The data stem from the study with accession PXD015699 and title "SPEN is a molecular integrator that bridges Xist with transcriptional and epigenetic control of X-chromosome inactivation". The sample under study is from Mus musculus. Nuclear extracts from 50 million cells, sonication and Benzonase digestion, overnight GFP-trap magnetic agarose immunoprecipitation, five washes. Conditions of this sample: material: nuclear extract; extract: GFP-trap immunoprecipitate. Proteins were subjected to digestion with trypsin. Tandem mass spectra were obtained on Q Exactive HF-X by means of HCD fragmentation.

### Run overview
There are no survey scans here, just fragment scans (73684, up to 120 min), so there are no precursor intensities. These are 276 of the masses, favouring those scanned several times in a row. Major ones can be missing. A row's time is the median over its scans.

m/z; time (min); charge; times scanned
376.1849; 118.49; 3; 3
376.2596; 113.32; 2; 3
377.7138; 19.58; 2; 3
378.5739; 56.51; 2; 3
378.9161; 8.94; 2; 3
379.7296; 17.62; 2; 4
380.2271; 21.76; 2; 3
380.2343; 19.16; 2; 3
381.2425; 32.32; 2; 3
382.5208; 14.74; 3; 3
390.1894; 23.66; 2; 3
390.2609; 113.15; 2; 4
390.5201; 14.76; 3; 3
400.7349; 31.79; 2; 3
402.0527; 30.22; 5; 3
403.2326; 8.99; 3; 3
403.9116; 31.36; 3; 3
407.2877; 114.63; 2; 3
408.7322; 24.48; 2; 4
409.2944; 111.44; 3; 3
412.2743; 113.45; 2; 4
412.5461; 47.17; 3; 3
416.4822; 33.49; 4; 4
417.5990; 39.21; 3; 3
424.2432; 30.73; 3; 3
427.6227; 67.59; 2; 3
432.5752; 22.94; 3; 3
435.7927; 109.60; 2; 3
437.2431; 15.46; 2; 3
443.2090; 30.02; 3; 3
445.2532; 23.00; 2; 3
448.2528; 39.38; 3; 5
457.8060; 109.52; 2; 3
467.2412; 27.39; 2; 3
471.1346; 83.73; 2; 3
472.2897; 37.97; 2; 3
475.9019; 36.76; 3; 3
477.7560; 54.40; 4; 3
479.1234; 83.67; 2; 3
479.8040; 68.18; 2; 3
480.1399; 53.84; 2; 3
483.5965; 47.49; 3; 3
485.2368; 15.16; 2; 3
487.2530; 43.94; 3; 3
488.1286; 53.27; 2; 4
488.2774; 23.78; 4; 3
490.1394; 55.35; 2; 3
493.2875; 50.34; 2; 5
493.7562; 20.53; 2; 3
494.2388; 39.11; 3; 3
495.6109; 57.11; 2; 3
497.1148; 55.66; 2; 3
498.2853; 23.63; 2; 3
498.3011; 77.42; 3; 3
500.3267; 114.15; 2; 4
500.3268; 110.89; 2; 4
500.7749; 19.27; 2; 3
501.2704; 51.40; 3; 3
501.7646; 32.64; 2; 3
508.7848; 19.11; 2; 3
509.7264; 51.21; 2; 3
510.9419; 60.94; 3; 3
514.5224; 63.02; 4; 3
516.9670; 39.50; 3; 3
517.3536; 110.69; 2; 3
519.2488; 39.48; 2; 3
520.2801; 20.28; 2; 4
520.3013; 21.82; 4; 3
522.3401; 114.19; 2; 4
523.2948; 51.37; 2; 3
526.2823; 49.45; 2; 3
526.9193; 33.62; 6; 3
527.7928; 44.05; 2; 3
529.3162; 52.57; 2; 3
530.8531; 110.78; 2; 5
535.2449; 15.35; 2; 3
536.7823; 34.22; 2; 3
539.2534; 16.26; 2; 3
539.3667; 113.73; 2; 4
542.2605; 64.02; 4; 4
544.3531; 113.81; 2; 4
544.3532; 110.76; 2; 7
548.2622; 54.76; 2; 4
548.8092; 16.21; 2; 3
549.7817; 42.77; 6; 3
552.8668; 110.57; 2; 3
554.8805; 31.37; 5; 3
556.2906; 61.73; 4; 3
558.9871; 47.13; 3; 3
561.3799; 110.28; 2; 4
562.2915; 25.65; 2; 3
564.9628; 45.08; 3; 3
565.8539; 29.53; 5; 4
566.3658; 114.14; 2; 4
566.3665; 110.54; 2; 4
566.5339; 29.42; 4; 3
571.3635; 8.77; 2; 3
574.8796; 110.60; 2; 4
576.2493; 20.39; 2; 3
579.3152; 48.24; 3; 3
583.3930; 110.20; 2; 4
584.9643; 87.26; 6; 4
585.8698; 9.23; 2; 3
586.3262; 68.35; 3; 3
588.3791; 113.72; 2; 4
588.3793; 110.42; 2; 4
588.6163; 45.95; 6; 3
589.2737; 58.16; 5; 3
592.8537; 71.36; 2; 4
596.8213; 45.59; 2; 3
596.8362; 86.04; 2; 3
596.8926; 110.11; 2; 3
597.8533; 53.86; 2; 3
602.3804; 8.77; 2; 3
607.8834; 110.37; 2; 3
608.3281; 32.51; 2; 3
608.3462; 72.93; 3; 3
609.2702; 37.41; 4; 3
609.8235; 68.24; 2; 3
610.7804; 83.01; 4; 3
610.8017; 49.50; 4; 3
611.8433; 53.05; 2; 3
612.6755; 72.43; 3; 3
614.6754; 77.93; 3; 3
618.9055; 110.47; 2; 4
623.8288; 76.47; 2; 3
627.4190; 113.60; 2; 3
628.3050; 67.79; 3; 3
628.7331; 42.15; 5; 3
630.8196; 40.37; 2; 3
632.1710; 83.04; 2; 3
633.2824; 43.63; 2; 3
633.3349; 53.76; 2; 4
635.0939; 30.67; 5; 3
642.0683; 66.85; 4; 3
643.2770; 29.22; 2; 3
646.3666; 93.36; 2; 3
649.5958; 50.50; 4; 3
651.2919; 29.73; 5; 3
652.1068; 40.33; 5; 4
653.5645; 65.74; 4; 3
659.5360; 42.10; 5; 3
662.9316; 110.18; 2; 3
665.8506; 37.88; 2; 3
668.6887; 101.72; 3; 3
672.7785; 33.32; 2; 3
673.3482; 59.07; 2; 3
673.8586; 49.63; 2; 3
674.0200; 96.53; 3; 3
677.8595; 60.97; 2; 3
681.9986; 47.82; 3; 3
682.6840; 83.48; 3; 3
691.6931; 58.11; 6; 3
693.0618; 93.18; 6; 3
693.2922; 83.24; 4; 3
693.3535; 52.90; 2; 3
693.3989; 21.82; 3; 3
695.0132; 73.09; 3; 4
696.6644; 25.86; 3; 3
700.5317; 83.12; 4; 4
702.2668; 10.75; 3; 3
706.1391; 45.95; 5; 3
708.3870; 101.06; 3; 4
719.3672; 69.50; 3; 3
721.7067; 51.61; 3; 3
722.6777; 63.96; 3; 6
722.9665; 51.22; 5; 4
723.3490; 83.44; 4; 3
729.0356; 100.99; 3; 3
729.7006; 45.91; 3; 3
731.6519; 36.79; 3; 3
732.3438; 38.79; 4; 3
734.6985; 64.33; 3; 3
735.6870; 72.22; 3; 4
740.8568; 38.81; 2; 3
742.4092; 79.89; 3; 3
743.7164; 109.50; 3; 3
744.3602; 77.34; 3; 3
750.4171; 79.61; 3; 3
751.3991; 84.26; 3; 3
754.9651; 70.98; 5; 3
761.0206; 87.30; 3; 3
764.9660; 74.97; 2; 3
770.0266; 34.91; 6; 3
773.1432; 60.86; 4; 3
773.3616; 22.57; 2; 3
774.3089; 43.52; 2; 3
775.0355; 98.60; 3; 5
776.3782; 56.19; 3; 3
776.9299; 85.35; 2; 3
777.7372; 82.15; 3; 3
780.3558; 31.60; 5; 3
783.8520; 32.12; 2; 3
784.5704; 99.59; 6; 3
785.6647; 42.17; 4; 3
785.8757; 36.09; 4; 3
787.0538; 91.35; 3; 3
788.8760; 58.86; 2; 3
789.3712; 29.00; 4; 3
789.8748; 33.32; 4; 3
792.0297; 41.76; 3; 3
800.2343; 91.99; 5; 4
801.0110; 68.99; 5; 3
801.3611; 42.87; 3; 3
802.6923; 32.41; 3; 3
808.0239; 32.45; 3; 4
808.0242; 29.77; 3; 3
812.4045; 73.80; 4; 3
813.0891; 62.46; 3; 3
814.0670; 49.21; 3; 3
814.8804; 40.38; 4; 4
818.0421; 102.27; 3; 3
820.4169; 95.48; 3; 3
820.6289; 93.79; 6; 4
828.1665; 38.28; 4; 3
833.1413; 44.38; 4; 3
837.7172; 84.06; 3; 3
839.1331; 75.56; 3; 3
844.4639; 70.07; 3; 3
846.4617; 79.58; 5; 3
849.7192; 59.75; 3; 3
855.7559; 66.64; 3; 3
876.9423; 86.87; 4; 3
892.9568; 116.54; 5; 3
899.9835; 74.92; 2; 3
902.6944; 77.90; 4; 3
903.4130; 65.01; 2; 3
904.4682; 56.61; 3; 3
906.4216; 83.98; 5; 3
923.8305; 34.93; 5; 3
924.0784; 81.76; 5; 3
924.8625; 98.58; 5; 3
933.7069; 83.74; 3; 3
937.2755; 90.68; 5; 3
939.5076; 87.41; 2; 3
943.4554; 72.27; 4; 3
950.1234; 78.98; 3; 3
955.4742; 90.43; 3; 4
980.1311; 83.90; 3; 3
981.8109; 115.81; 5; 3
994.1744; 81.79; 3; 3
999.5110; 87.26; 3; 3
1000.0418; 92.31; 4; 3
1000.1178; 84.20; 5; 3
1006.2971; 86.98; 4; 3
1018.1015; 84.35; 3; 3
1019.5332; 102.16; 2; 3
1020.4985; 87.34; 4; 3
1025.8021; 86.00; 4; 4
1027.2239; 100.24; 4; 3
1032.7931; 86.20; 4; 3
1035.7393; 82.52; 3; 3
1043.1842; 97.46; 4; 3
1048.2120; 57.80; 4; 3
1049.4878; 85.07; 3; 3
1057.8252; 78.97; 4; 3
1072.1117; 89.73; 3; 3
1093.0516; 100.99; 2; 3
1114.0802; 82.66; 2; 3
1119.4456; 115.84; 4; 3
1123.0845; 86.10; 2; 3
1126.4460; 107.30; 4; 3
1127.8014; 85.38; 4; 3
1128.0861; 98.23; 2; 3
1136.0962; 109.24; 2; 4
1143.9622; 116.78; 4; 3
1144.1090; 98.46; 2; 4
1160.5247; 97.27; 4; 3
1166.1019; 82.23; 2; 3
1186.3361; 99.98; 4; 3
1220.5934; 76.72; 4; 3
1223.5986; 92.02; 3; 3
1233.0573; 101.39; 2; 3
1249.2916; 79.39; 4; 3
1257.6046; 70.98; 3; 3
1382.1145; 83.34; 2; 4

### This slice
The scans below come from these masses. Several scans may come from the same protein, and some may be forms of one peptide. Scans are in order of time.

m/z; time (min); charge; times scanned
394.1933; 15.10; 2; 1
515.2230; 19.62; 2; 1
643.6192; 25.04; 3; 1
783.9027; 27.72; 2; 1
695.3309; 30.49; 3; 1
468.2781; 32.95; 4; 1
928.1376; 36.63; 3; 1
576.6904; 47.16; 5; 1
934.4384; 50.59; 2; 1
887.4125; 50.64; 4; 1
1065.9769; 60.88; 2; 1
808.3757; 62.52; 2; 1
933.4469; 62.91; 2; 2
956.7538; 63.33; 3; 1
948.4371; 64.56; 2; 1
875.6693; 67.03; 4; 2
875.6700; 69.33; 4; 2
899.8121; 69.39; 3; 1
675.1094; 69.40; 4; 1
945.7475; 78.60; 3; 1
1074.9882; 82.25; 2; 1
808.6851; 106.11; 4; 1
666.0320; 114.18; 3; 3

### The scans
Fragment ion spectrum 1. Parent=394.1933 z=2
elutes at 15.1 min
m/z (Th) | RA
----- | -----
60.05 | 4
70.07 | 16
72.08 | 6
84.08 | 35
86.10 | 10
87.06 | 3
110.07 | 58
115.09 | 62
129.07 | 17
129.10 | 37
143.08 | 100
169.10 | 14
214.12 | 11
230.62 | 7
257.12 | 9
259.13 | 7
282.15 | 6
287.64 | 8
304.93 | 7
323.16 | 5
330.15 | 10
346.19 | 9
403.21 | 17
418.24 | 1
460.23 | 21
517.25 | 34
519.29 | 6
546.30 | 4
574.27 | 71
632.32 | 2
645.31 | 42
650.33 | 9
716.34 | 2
What it could be:
  AAAGGGGGGGR, probability 0.99
Labelled peaks:
346.19 y4
403.21 y5
460.23 y6
230.62 y6^2+
517.25 y7
259.13 y7^2+
574.27 y8
287.64 y8^2+
645.31 y9
323.16 y9^2+
716.34 y10
143.08 b2
214.12 b3
115.09 a2
129.07 internal AG

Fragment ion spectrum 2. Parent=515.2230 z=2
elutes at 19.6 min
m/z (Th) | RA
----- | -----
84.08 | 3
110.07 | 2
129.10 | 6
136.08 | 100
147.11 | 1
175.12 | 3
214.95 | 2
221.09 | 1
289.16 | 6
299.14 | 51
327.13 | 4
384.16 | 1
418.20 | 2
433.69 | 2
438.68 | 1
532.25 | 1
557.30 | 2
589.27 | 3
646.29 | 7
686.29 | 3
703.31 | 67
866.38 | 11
What it could be:
  YYGGGNEGGR, probability 0.99
Labelled peaks:
175.12 y1
289.16 y3
418.20 y4
532.25 y5
589.27 y6
646.29 y7
703.31 y8
866.38 y9
433.69 y9^2+
327.13 b2
384.16 b3
686.29 y8-NH3
299.14 a2
221.09 internal YG
136.08 immonium Y

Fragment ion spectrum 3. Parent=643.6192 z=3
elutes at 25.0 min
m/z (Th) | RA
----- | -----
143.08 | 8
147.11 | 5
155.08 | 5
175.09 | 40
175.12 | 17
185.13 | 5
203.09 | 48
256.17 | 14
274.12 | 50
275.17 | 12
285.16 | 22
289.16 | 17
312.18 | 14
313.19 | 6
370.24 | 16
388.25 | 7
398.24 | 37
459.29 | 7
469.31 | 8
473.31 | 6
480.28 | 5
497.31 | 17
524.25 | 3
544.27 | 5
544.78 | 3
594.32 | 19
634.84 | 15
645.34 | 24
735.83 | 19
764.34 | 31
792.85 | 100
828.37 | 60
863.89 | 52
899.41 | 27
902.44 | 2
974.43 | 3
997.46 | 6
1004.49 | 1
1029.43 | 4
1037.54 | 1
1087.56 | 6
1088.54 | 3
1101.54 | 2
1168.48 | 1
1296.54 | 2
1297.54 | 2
What it could be:
  MAAAGGGGGGGRYYGGGNEGGR, probability 0.90
Labelled peaks:
175.12 y1
289.16 y3
1029.43 y10
735.83 y16^2+
764.34 y17^2+
792.85 y18^2+
828.37 y19^2+
863.89 y20^2+
899.41 y21^2+
203.09 b2
274.12 b3
175.09 a2
143.08 internal AA

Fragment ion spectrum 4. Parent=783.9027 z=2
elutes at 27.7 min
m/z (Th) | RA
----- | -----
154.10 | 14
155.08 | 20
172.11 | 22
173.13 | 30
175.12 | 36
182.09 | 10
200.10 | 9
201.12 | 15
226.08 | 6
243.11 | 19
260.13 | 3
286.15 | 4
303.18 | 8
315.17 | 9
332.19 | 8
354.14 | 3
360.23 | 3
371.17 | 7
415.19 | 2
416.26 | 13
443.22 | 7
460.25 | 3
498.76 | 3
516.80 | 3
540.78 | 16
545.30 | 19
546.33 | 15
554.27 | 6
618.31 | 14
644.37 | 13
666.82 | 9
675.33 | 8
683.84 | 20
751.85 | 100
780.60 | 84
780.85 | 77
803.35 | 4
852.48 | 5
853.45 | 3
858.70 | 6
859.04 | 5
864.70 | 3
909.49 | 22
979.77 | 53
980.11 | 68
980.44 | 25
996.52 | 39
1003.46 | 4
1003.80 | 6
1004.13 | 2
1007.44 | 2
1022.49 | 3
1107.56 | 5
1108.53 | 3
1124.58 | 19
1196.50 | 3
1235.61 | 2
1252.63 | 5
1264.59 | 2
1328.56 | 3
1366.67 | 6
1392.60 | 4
What it could be:
  SINQQSGAHVELQR, probability 0.99
Labelled peaks:
175.12 y1
303.18 y2
416.26 y3
545.30 y4
644.37 y5
852.48 y7
909.49 y8
996.52 y9
498.76 y9^2+
1124.58 y10
683.84 y12^2+
201.12 b2
315.17 b3
443.22 b4
286.15 y2-NH3
1107.56 y10-NH3
1235.61 y11-NH3
618.31 y11-NH3^2+
675.33 y12-NH3^2+
173.13 a2
371.17 internal NQQ

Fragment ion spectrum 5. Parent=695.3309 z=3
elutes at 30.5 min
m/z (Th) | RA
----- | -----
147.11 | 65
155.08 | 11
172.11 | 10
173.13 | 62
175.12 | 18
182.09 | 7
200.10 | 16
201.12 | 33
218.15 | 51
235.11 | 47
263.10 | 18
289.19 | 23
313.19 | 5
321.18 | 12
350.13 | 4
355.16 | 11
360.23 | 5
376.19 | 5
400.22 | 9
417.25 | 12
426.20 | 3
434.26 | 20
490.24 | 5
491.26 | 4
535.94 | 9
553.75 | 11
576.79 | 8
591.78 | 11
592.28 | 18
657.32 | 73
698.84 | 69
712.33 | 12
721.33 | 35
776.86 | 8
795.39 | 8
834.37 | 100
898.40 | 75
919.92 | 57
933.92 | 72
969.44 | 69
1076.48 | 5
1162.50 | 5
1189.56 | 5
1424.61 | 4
What it could be:
  DFSESRNNRFSTPEQAAK, probability 0.90
Labelled peaks:
147.11 y1
218.15 y2
289.19 y3
417.25 y4
263.10 b2
350.13 b3
553.75 b9^2+
721.33 b12^2+
834.37 b14^2+
898.40 b15^2+
933.92 b16^2+
969.44 b17^2+
201.12 y2-NH3
400.22 y4-NH3
1424.61 b12-NH3
235.11 a2
172.11 internal QA-CO
200.10 internal QA
355.16 internal PEQ
426.20 internal PEQA

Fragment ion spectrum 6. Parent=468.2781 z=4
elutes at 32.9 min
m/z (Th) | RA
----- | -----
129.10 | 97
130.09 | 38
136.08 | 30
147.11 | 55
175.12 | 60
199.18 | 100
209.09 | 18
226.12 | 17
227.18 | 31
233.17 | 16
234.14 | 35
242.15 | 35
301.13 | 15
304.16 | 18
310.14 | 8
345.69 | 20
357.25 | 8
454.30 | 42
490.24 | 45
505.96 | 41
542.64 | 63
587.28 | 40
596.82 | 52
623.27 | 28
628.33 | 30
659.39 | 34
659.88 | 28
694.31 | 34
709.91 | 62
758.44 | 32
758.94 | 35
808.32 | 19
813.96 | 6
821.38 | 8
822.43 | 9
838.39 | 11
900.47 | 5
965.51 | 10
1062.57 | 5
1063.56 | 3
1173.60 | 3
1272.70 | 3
What it could be:
  LLQPTEAPRKPANPPIK, probability 0.90
Labelled peaks:
147.11 y1
357.25 y3
454.30 y4
659.39 y12^2+
709.91 y13^2+
758.44 y14^2+
505.96 y14^3+
227.18 b2
129.10 y1-H2O
130.09 y1-NH3
813.96 y15-NH3^2+
199.18 a2
758.94 y14^2+ iso1

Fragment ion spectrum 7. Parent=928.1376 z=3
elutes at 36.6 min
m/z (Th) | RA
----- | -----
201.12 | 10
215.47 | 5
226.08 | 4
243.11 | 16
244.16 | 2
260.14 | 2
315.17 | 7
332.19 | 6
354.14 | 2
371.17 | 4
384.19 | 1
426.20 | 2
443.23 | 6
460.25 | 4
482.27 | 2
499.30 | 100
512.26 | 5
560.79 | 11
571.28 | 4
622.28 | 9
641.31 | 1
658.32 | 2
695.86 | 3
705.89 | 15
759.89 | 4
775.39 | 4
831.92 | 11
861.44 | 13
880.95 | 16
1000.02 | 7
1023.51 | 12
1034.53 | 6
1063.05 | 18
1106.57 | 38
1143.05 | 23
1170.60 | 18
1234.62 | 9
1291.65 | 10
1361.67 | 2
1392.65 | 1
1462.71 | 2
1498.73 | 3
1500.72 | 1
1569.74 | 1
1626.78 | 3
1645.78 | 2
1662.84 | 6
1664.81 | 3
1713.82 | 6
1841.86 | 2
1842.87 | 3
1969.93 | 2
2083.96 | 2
Against scan 4, the neutral mass is about 1215.60 Da heavier. The peaks in common include that scan's b2, b3 and b4. Shifted by that mass, divided by the ion's charge: that scan's y9^2+ to 1106.57 (y20^2+ here), y12^2+ to 1291.65 (y23^2+ here).
What it could be:
  SINQQSGAHVELQRNPPPNTDPNLR, probability 0.99
Labelled peaks:
499.30 y4
1023.51 y9
512.26 y9^2+
560.79 y10^2+
1234.62 y11
695.86 y12^2+
759.89 y13^2+
880.95 y15^2+
1063.05 y19^2+
1106.57 y20^2+
1170.60 y21^2+
1291.65 y23^2+
861.44 y23^3+
201.12 b2
315.17 b3
443.23 b4
571.28 b5
658.32 b6
1662.84 b15
831.92 b15^2+
1034.53 b19^2+
482.27 y4-NH3
426.20 b4-NH3
243.11 internal NQ
371.17 internal NQQ
622.28 internal PPPNTD

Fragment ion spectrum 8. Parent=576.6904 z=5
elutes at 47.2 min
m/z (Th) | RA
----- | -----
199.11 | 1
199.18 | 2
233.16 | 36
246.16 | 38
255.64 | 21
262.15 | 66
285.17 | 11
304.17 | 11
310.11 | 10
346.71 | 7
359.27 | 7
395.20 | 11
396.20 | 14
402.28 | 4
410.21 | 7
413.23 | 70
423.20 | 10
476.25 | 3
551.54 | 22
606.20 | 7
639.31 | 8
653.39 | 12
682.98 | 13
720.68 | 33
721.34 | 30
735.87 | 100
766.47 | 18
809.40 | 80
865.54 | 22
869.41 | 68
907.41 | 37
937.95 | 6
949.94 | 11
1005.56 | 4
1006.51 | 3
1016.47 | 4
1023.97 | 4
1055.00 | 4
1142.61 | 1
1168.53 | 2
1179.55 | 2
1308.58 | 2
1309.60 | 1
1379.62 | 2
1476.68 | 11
What it could be:
  QRQPPLLGDHPAEYGEGR[Methyl]GFPSVDSR, probability 0.30
  QRQPPLLGDHPAEYGE[Methyl]GRGFPSVDSR, probability 0.05
Labelled peaks (top candidate):
262.15 y2
476.25 y4
639.31 y12^2+
869.41 y16^2+
937.95 y17^2+
1023.97 y19^2+
682.98 y19^3+
720.68 y20^3+
285.17 b2
413.23 b3
255.64 b4^2+
304.17 b5^2+
1005.56 b9
1142.61 b10
396.20 b3-NH3
310.11 internal GDH
423.20 internal LGDH

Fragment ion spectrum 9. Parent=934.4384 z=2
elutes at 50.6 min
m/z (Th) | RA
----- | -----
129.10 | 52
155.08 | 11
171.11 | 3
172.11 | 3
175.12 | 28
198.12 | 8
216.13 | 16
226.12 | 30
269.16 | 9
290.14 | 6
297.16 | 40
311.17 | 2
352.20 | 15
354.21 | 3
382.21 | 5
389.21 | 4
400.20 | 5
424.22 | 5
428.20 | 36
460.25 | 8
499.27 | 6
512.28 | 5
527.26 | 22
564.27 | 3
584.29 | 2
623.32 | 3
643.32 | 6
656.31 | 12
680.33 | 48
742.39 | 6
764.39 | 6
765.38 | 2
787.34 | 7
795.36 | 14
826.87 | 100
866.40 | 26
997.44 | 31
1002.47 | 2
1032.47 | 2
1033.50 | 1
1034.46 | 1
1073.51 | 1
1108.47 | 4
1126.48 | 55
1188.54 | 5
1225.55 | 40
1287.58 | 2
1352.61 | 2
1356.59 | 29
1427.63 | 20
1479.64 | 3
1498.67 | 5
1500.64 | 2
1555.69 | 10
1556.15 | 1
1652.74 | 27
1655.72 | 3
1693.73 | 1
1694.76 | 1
What it could be:
  SKPGAAMVEMADGYAVDR, probability 0.99
Labelled peaks:
175.12 y1
290.14 y2
389.21 y3
460.25 y4
623.32 y5
680.33 y6
795.36 y7
866.40 y8
997.44 y9
1126.48 y10
1225.55 y11
1356.59 y12
1427.63 y13
1498.67 y14
1555.69 y15
1652.74 y16
826.87 y16^2+
216.13 b2
512.28 b6
643.32 b7
742.39 b8
1002.47 b10
1073.51 b11
1188.54 b12
1108.47 y10-H2O
198.12 b2-H2O
352.20 b4-H2O
424.22 b5-NH3
155.08 internal PG
171.11 internal AV
226.12 internal PGA
297.16 internal PGAA
354.21 internal KPGA
428.20 internal PGAAM
527.26 internal PGAAMV

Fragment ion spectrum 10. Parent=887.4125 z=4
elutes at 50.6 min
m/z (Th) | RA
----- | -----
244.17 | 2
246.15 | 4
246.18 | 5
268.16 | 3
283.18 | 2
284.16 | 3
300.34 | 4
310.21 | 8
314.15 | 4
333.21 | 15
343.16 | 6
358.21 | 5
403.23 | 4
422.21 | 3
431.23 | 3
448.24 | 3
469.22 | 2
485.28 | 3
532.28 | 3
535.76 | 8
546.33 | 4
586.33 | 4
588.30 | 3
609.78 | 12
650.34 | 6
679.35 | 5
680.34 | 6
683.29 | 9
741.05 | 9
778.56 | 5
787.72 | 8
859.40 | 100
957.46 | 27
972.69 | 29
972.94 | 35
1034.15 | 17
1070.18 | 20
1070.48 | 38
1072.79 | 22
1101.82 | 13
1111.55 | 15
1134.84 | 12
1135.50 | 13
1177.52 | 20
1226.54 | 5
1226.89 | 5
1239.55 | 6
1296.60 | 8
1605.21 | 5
What it could be: unknown

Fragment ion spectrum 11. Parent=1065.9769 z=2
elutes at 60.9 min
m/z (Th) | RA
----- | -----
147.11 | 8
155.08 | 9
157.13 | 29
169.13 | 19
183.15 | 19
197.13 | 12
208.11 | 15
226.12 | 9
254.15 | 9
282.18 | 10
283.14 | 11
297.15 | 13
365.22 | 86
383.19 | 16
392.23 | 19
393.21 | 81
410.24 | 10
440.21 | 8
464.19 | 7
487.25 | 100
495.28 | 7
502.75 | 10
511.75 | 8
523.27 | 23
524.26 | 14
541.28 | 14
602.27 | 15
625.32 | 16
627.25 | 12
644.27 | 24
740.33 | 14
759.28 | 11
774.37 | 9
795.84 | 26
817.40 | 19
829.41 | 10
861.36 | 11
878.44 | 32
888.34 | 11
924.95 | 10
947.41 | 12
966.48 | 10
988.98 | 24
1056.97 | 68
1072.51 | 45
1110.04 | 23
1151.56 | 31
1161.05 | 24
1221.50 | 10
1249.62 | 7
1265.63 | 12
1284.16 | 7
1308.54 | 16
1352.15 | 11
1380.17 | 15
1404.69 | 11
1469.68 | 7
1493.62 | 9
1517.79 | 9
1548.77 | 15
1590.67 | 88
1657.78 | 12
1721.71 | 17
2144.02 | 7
What it could be:
  QPAIMPGQSYGLEDGSCSYK, probability 0.99
Labelled peaks:
147.11 y1
644.27 y6
888.34 y8
1221.50 y11
1308.54 y12
1493.62 y14
1590.67 y15
795.84 y15^2+
1721.71 y16
861.36 y16^2+
226.12 b2
297.15 b3
410.24 b4
541.28 b5
627.25 y6-NH3
208.11 b2-H2O
392.23 b4-H2O
393.21 b4-NH3
523.27 b5-H2O
1056.97 precursor-H2O^2+
155.08 internal PG
282.18 internal PAI
283.14 internal PGQ

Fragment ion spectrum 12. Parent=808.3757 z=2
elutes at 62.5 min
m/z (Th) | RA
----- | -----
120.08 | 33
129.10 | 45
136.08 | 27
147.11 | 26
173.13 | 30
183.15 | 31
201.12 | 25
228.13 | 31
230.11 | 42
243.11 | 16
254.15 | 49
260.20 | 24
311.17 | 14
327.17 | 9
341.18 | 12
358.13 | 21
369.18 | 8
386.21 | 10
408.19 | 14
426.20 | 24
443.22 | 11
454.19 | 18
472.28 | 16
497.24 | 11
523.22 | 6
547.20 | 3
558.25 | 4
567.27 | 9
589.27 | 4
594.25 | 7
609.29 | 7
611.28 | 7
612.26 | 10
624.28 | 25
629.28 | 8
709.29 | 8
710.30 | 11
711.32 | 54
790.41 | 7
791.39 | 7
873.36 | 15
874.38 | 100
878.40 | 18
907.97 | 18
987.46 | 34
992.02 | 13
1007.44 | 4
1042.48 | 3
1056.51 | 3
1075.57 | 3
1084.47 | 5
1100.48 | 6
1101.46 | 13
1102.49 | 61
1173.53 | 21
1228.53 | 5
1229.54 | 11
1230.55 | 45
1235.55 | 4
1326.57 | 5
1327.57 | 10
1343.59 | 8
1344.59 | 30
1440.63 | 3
What it could be:
  ASLNGADIYSGCCTLK, probability 0.99
Labelled peaks:
147.11 y1
260.20 y2
567.27 y5
624.28 y6
711.32 y7
874.38 y8
987.46 y9
1102.49 y10
1173.53 y11
1230.55 y12
1344.59 y13
386.21 b4
443.22 b5
629.28 b7
129.10 y1-H2O
1084.47 y10-H2O
1326.57 y13-H2O
1327.57 y13-NH3
1440.63 y14-NH3
254.15 b3-H2O
369.18 b4-NH3
426.20 b5-NH3
497.24 b6-NH3
611.28 b7-H2O
612.26 b7-NH3
173.13 internal SL-CO
201.12 internal SL
228.13 internal LN
243.11 internal NGA
358.13 internal NGAD
136.08 immonium Y

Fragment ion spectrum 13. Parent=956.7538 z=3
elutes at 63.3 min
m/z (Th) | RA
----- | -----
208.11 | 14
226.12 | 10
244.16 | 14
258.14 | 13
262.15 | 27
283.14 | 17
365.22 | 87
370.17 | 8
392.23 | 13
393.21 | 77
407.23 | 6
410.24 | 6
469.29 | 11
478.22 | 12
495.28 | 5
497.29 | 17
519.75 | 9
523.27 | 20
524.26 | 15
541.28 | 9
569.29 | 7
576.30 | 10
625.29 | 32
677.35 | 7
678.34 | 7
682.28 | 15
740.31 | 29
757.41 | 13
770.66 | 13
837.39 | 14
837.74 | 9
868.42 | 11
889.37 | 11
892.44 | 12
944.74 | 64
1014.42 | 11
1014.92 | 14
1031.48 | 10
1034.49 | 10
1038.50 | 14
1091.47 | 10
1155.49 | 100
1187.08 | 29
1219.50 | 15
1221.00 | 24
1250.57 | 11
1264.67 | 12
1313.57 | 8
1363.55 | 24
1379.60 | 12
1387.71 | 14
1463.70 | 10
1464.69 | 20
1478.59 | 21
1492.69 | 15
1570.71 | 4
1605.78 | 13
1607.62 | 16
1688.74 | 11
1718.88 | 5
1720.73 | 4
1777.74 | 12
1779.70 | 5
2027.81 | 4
Compared with scan 11, the neutral mass is about 737.30 Da heavier. Shared peaks include scan 11's b2, b4 and b5.
What it could be:
  QPAIMP[Oxidation]GQSYGLEDGSCSYKDFSESR, probability 0.85
Labelled peaks:
262.15 y2
478.22 y4
625.29 y5
740.31 y6
868.42 y7
1031.48 y8
226.12 b2
410.24 b4
541.28 b5
1155.49 y21-H2O^2+
1221.00 y22-H2O^2+
1313.57 y24-NH3^2+
208.11 b2-H2O
392.23 b4-H2O
393.21 b4-NH3
523.27 b5-H2O
524.26 b5-NH3
Further peaks fit a co-eluting peptide: FVIHPESNNLIIIETDHNAYTEATK/3 at m/z 957.15, with b4 497.29, y9 1034.49, b9 1038.50, y11 1250.57, b11 1264.67, y12 1379.60, y13 1492.69, y14 1605.78

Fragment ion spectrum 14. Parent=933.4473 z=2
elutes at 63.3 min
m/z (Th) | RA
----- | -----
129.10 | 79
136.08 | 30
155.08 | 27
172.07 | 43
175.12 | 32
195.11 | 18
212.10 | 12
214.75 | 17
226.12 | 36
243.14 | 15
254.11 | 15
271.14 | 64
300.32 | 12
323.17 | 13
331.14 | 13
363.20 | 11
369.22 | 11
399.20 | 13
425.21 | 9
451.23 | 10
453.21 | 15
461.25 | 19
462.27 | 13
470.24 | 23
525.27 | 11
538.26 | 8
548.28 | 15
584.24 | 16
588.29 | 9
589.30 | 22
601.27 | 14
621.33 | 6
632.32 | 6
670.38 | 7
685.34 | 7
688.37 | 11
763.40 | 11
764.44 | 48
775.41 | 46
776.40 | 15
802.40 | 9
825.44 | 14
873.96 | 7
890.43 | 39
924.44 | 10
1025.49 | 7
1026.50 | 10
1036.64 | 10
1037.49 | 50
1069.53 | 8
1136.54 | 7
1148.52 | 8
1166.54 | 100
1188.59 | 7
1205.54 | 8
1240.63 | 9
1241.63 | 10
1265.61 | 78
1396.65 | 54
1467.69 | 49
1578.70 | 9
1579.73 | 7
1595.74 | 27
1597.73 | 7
What it could be:
  NGVQAMVEFDSVQSAQR, probability 0.99
Labelled peaks:
175.12 y1
461.25 y4
589.30 y5
688.37 y6
775.41 y7
890.43 y8
1037.49 y9
1166.54 y10
1265.61 y11
1396.65 y12
1467.69 y13
1595.74 y14
172.07 b2
271.14 b3
399.20 b4
470.24 b5
601.27 b6
1148.52 y10-H2O
1578.70 y14-NH3
254.11 b3-NH3
453.21 b5-NH3
584.24 b6-NH3
243.14 a3
924.44 precursor-H2O^2+
331.14 internal QAM

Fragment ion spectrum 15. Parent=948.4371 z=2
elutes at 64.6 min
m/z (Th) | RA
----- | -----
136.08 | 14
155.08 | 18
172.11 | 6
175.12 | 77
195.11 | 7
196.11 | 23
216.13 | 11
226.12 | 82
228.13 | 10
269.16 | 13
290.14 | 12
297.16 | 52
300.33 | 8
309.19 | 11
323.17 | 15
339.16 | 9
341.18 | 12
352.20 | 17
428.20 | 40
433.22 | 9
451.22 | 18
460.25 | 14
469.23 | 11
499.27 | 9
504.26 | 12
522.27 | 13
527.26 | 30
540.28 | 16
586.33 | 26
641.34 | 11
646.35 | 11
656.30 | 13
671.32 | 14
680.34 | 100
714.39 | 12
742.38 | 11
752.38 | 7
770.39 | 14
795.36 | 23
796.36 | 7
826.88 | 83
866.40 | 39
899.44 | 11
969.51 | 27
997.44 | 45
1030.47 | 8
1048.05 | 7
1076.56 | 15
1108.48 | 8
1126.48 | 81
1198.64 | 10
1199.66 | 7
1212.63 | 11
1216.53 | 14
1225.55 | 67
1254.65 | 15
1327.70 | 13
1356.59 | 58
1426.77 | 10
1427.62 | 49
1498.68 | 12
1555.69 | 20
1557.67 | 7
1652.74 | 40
Compared with scan 9, this peptide measures about 28.00 Da heavier. Recurring here: scan 9's y10, y11, y12, y13, y14, y15, y16 and y16^2+. Shifted by that mass: that scan's b6 to 540.28, b7 to 671.32, b8 to 770.39, b10 to 1030.47, b12 to 1216.53.
What it could be:
  [Formyl]-SKPGAAMVEMADGYAVDR, probability 0.90
Labelled peaks:
175.12 y1
290.14 y2
460.25 y4
680.34 y6
795.36 y7
866.40 y8
997.44 y9
1126.48 y10
1225.55 y11
1356.59 y12
1427.62 y13
1498.68 y14
1555.69 y15
1652.74 y16
826.88 y16^2+
341.18 b3
540.28 b6
671.32 b7
770.39 b8
1030.47 b10
1216.53 b12
1108.48 y10-H2O
226.12 b2-H2O
323.17 b3-H2O
522.27 b6-H2O
752.38 b8-H2O
216.13 a2
155.08 internal PG
297.16 internal PGAA
428.20 internal PGAAM
527.26 internal PGAAMV
136.08 immonium Y

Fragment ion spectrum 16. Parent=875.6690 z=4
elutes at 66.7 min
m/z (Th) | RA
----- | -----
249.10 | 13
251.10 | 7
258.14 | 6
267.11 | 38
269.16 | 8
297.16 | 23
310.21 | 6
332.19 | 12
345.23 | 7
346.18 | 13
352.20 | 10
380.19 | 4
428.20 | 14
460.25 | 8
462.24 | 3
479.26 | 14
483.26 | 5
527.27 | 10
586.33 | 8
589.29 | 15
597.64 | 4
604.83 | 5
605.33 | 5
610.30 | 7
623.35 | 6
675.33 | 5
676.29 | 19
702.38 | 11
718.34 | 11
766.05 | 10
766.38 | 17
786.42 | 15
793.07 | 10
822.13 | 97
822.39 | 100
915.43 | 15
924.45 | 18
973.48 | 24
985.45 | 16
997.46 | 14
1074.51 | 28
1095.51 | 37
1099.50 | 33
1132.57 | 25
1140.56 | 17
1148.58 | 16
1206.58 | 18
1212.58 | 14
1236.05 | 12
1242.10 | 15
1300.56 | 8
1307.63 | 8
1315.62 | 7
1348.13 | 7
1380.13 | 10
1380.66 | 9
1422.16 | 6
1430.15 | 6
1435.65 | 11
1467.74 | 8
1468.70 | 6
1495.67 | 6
What it could be:
  SKPGAAM[Oxidation]VEMADGYAVDRAITHLNNNFMFGQK, probability 0.50
  SKPGAAMVEM[Oxidation]ADGYAVDRAITHLNNNFMFGQK, probability 0.40
Labelled peaks (top candidate):
332.19 y3
479.26 y4
610.30 y5
985.45 y8
1099.50 y9
1212.58 y10
675.33 y11^2+
597.64 y15^3+
1148.58 y20^2+
766.05 y20^3+
1095.51 y30^3+
1495.67 b15
258.14 y2-NH3
352.20 b4-H2O
297.16 internal PGAA
766.38 y20^3+ iso1

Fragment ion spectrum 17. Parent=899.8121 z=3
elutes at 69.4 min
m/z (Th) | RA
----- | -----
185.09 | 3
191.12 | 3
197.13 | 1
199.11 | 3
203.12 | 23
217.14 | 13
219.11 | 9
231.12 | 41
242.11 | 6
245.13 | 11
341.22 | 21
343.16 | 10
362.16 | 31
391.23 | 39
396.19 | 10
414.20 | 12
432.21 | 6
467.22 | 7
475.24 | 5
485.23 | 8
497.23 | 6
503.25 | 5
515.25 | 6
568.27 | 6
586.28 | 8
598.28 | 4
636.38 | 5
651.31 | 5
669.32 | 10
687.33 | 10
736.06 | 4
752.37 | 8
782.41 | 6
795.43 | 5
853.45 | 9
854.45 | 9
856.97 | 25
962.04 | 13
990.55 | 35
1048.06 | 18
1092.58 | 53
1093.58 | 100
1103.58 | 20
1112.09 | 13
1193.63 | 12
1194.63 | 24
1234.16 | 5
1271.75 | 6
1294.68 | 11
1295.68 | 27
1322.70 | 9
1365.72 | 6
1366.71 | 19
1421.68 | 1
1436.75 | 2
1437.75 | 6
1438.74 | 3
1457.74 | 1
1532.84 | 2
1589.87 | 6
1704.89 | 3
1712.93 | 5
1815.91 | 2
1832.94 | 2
What it could be:
  MVMIQDGPLPTGADKPLRITGDPFK, probability 0.90
Labelled peaks:
391.23 y3
1271.75 y11
636.38 y11^2+
1712.93 y16
856.97 y16^2+
962.04 y18^2+
990.55 y19^2+
1048.06 y20^2+
1112.09 y21^2+
1234.16 y23^2+
231.12 b2
362.16 b3
475.24 b4
1103.58 y21-NH3^2+
1193.63 b23-H2O^2+
203.12 a2
414.20 internal IQDG

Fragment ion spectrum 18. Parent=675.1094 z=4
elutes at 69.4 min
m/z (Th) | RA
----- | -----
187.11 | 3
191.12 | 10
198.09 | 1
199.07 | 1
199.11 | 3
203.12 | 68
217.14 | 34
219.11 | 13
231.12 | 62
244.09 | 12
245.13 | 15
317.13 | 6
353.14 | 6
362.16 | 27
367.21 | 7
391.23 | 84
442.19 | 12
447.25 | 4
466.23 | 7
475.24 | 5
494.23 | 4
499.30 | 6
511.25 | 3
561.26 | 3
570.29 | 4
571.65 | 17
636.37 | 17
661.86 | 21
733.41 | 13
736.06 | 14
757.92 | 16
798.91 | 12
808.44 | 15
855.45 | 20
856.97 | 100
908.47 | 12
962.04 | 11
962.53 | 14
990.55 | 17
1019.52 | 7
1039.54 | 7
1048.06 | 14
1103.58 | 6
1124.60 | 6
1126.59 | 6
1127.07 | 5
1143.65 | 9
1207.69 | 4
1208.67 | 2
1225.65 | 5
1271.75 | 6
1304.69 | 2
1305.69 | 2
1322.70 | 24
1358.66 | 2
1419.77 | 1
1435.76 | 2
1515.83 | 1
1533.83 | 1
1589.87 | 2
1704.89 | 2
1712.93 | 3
Same neutral mass as scan 17, in a different charge state and at about the same time. The peaks in common include that scan's y3, y11, y11^2+, y16, y16^2+, y18^2+, y19^2+ and y20^2+.
What it could be:
  MVMIQDGPLPTGADKPLRITGDPFK, probability 0.99
Labelled peaks:
391.23 y3
1143.65 y10
1271.75 y11
636.37 y11^2+
757.92 y14^2+
808.44 y15^2+
1712.93 y16
856.97 y16^2+
571.65 y16^3+
962.04 y18^2+
990.55 y19^2+
1048.06 y20^2+
231.12 b2
362.16 b3
475.24 b4
1039.54 y20-NH3^2+
1103.58 y21-NH3^2+
203.12 a2
199.11 internal PT
217.14 internal MI-CO
244.09 internal QD
245.13 internal MI
442.19 internal PTGAD
570.29 internal PTGADK

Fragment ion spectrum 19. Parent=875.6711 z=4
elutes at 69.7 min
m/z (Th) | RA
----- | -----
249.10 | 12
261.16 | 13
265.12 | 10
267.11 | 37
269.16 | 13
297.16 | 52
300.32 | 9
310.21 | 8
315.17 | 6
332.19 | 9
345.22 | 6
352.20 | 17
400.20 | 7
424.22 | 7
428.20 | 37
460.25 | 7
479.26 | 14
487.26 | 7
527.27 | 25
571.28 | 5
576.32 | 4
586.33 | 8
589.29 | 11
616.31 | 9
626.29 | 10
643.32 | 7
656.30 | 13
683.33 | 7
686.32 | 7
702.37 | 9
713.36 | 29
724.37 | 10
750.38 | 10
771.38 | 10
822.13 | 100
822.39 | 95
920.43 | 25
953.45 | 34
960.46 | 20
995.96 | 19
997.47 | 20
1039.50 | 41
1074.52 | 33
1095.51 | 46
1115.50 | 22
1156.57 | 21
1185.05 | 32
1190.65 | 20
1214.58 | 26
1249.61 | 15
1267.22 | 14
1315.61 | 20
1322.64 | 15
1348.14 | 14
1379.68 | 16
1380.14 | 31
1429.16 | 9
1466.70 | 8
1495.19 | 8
What it could be:
  SKPGAAMVEMADGYAVDRAITHLNNNFM[Oxidation]FGQK, probability 0.90
Labelled peaks:
332.19 y3
479.26 y4
626.29 y5
1115.50 y9
683.33 y11^2+
1466.70 y12
527.27 y13^3+
1156.57 y20^2+
771.38 y20^3+
1249.61 y22^2+
1429.16 y25^2+
1095.51 y30^3+
643.32 b7
315.17 y3-NH3
352.20 b4-H2O
424.22 b5-NH3
724.37 b8-H2O
297.16 internal PGAA
428.20 internal PGAAM

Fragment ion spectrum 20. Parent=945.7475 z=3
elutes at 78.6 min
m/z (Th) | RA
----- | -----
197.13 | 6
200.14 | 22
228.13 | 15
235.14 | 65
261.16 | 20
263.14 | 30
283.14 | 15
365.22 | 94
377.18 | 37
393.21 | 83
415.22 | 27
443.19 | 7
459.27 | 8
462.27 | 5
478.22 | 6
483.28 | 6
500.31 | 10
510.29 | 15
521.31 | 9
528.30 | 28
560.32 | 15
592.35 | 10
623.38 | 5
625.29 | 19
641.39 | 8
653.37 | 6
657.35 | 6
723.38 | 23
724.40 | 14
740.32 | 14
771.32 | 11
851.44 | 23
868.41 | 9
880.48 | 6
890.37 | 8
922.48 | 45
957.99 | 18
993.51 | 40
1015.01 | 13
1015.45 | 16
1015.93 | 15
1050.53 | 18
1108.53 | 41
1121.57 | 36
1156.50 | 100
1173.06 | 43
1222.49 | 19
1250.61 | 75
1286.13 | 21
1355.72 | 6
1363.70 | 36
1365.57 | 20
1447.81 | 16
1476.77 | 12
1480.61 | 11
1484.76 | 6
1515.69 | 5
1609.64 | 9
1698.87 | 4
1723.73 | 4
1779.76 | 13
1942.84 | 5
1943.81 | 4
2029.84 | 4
Against scan 13, this peptide measures about 33.02 Da lighter. The peaks in common include that scan's y4, y5, y6 and y7.
What it could be:
  [Gln->pyro-Glu]-QPAIMPGQSYGLEDGSCSYKDFSESR, probability 0.90
Labelled peaks:
478.22 y4
625.29 y5
740.32 y6
868.41 y7
1365.57 y12
1480.61 y13
1609.64 y14
1779.76 y16
890.37 y16^2+
1942.84 y17
2029.84 y18
1156.50 y21^2+
393.21 b4
365.22 a4
283.14 internal PGQ

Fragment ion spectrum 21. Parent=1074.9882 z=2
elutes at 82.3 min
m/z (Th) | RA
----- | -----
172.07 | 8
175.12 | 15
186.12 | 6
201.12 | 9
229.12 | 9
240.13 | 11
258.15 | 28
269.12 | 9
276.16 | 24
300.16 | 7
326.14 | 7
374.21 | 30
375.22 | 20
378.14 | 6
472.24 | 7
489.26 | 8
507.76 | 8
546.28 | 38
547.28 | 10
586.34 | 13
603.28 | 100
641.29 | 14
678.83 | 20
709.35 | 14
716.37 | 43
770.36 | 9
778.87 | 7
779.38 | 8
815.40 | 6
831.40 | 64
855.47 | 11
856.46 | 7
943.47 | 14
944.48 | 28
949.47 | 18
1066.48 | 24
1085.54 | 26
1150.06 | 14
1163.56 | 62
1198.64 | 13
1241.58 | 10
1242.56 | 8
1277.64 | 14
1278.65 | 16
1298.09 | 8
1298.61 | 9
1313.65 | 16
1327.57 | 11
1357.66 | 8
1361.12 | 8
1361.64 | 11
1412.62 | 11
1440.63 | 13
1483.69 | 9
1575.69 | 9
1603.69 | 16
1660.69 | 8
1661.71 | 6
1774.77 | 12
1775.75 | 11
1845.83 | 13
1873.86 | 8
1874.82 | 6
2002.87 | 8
What it could be:
  M[Oxidation]NCD[Dehydrated]RVFNVFCLYGNVEK, probability 0.35
Labelled peaks:
276.16 y2
375.22 y3
489.26 y4
546.28 y5
709.35 y6
1440.63 b12
1603.69 b13
1660.69 b14
1774.77 b15
2002.87 b17
258.15 y2-H2O
472.24 y4-NH3
1412.62 a12
1575.69 a13
1066.48 precursor-NH3^2+

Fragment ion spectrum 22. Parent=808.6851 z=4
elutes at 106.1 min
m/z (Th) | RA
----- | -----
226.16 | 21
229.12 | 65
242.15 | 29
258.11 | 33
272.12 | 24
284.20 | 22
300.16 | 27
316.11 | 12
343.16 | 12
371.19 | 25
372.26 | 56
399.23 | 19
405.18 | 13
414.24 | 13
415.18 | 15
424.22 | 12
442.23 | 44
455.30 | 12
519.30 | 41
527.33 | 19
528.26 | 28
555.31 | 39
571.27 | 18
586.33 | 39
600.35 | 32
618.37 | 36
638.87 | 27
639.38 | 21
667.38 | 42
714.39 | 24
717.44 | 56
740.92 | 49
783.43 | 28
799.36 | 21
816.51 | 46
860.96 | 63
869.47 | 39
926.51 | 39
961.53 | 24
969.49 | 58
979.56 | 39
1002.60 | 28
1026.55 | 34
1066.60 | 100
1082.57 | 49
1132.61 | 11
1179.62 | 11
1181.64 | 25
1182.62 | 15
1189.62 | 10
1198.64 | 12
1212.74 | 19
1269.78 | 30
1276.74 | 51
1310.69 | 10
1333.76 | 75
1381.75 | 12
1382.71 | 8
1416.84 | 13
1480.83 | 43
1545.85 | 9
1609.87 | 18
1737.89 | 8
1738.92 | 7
What it could be:
  GLIDGVVEADLVEALQEFGPISYVVVM[Oxidation]PKK, probability 0.99
Labelled peaks:
372.26 y3
519.30 y4
618.37 y5
717.44 y6
816.51 y7
979.56 y8
1066.60 y9
1276.74 y11
638.87 y11^2+
1333.76 y12
667.38 y12^2+
1480.83 y13
740.92 y13^2+
1609.87 y14
869.47 y15^2+
961.53 y17^2+
284.20 b3
399.23 b4
555.31 b6
783.43 b8
969.49 b10
1082.57 b11
1181.64 b12
1310.69 b13
455.30 y4-CH4SO
1002.60 y9-CH4SO
1212.74 y11-CH4SO
1416.84 y13-CH4SO
860.96 y15-NH3^2+
226.16 internal PK
229.12 internal ID
242.15 internal LQ
258.11 internal QE
272.12 internal DGV
300.16 internal VEA
316.11 internal EAD
371.19 internal LQE
405.18 internal QEF
415.18 internal VEAD
442.23 internal EALQ

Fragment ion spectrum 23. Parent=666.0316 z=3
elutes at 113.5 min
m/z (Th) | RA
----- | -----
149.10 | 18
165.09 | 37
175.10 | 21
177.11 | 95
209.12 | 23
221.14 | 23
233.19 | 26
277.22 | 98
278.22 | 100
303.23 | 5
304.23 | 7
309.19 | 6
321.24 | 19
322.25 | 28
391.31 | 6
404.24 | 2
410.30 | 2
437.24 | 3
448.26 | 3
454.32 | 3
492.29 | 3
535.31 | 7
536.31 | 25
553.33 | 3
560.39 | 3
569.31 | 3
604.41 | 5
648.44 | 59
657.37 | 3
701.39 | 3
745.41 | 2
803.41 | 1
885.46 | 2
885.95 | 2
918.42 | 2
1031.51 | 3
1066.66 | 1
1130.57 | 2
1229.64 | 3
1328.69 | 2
What it could be: unknown

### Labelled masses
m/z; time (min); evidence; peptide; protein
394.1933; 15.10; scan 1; AAAGGGGGGGR; Hnrnpl
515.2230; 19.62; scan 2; YYGGGNEGGR; Hnrnpl
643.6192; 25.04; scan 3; MAAAGGGGGGGRYYGGGNEGGR; Hnrnpl
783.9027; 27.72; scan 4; SINQQSGAHVELQR; Fubp3
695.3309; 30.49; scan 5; DFSESRNNRFSTPEQAAK; Hnrnpl
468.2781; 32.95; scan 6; LLQPTEAPRKPANPPIK; Morc2a
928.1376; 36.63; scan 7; SINQQSGAHVELQRNPPPNTDPNLR; Fubp3
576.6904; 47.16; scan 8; QRQPPLLGDHPAEYGEGR[Methyl]GFPSVDSR (only a guess); a variant or close relative of Hnrnpl, if the peptide is right
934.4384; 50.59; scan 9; SKPGAAMVEMADGYAVDR; Hnrnpl
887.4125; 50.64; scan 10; unlabelled; -
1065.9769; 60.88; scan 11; QPAIMPGQSYGLEDGSCSYK; Hnrnpl
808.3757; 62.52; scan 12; ASLNGADIYSGCCTLK; Hnrnpl
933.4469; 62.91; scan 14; NGVQAMVEFDSVQSAQR; Hnrnpl
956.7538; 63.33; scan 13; QPAIMP[Oxidation]GQSYGLEDGSCSYKDFSESR; Hnrnpl
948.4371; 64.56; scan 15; [Formyl]-SKPGAAMVEMADGYAVDR; Hnrnpl
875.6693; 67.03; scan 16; SKPGAAM[Oxidation]VEMADGYAVDRAITHLNNNFMFGQK (site uncertain); Hnrnpl
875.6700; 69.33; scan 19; SKPGAAMVEMADGYAVDRAITHLNNNFM[Oxidation]FGQK; Hnrnpl
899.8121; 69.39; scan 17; MVMIQDGPLPTGADKPLRITGDPFK; Fubp3
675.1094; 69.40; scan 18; MVMIQDGPLPTGADKPLRITGDPFK; Fubp3
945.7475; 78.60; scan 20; [Gln->pyro-Glu]-QPAIMPGQSYGLEDGSCSYKDFSESR; Hnrnpl
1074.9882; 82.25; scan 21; M[Oxidation]NCD[Dehydrated]RVFNVFCLYGNVEK (only a guess); Hnrnpl, if the peptide is right
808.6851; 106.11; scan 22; GLIDGVVEADLVEALQEFGPISYVVVM[Oxidation]PKK; Hnrnpl
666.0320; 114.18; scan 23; unlabelled; -

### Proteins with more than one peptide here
- Scans 1, 2, 3, 5, 9, 11, 12, 13, 14, 15, 16, 19, 20 and 22: 11 peptides of Heterogeneous nuclear ribonucleoprotein L (Hnrnpl, Q8R081). These scans cover residues 35-56, 105-134, 227-243, 246-261, 414-445 and 453-490 of its 586 residues. Scans 8 and 21 may belong here too.
- Scans 4, 7, 17 and 18: 3 peptides of Far upstream element (FUSE) binding protein 3 (Fubp3, Q3TIX6). These scans cover residues 196-220 and 379-403 of its 575 residues.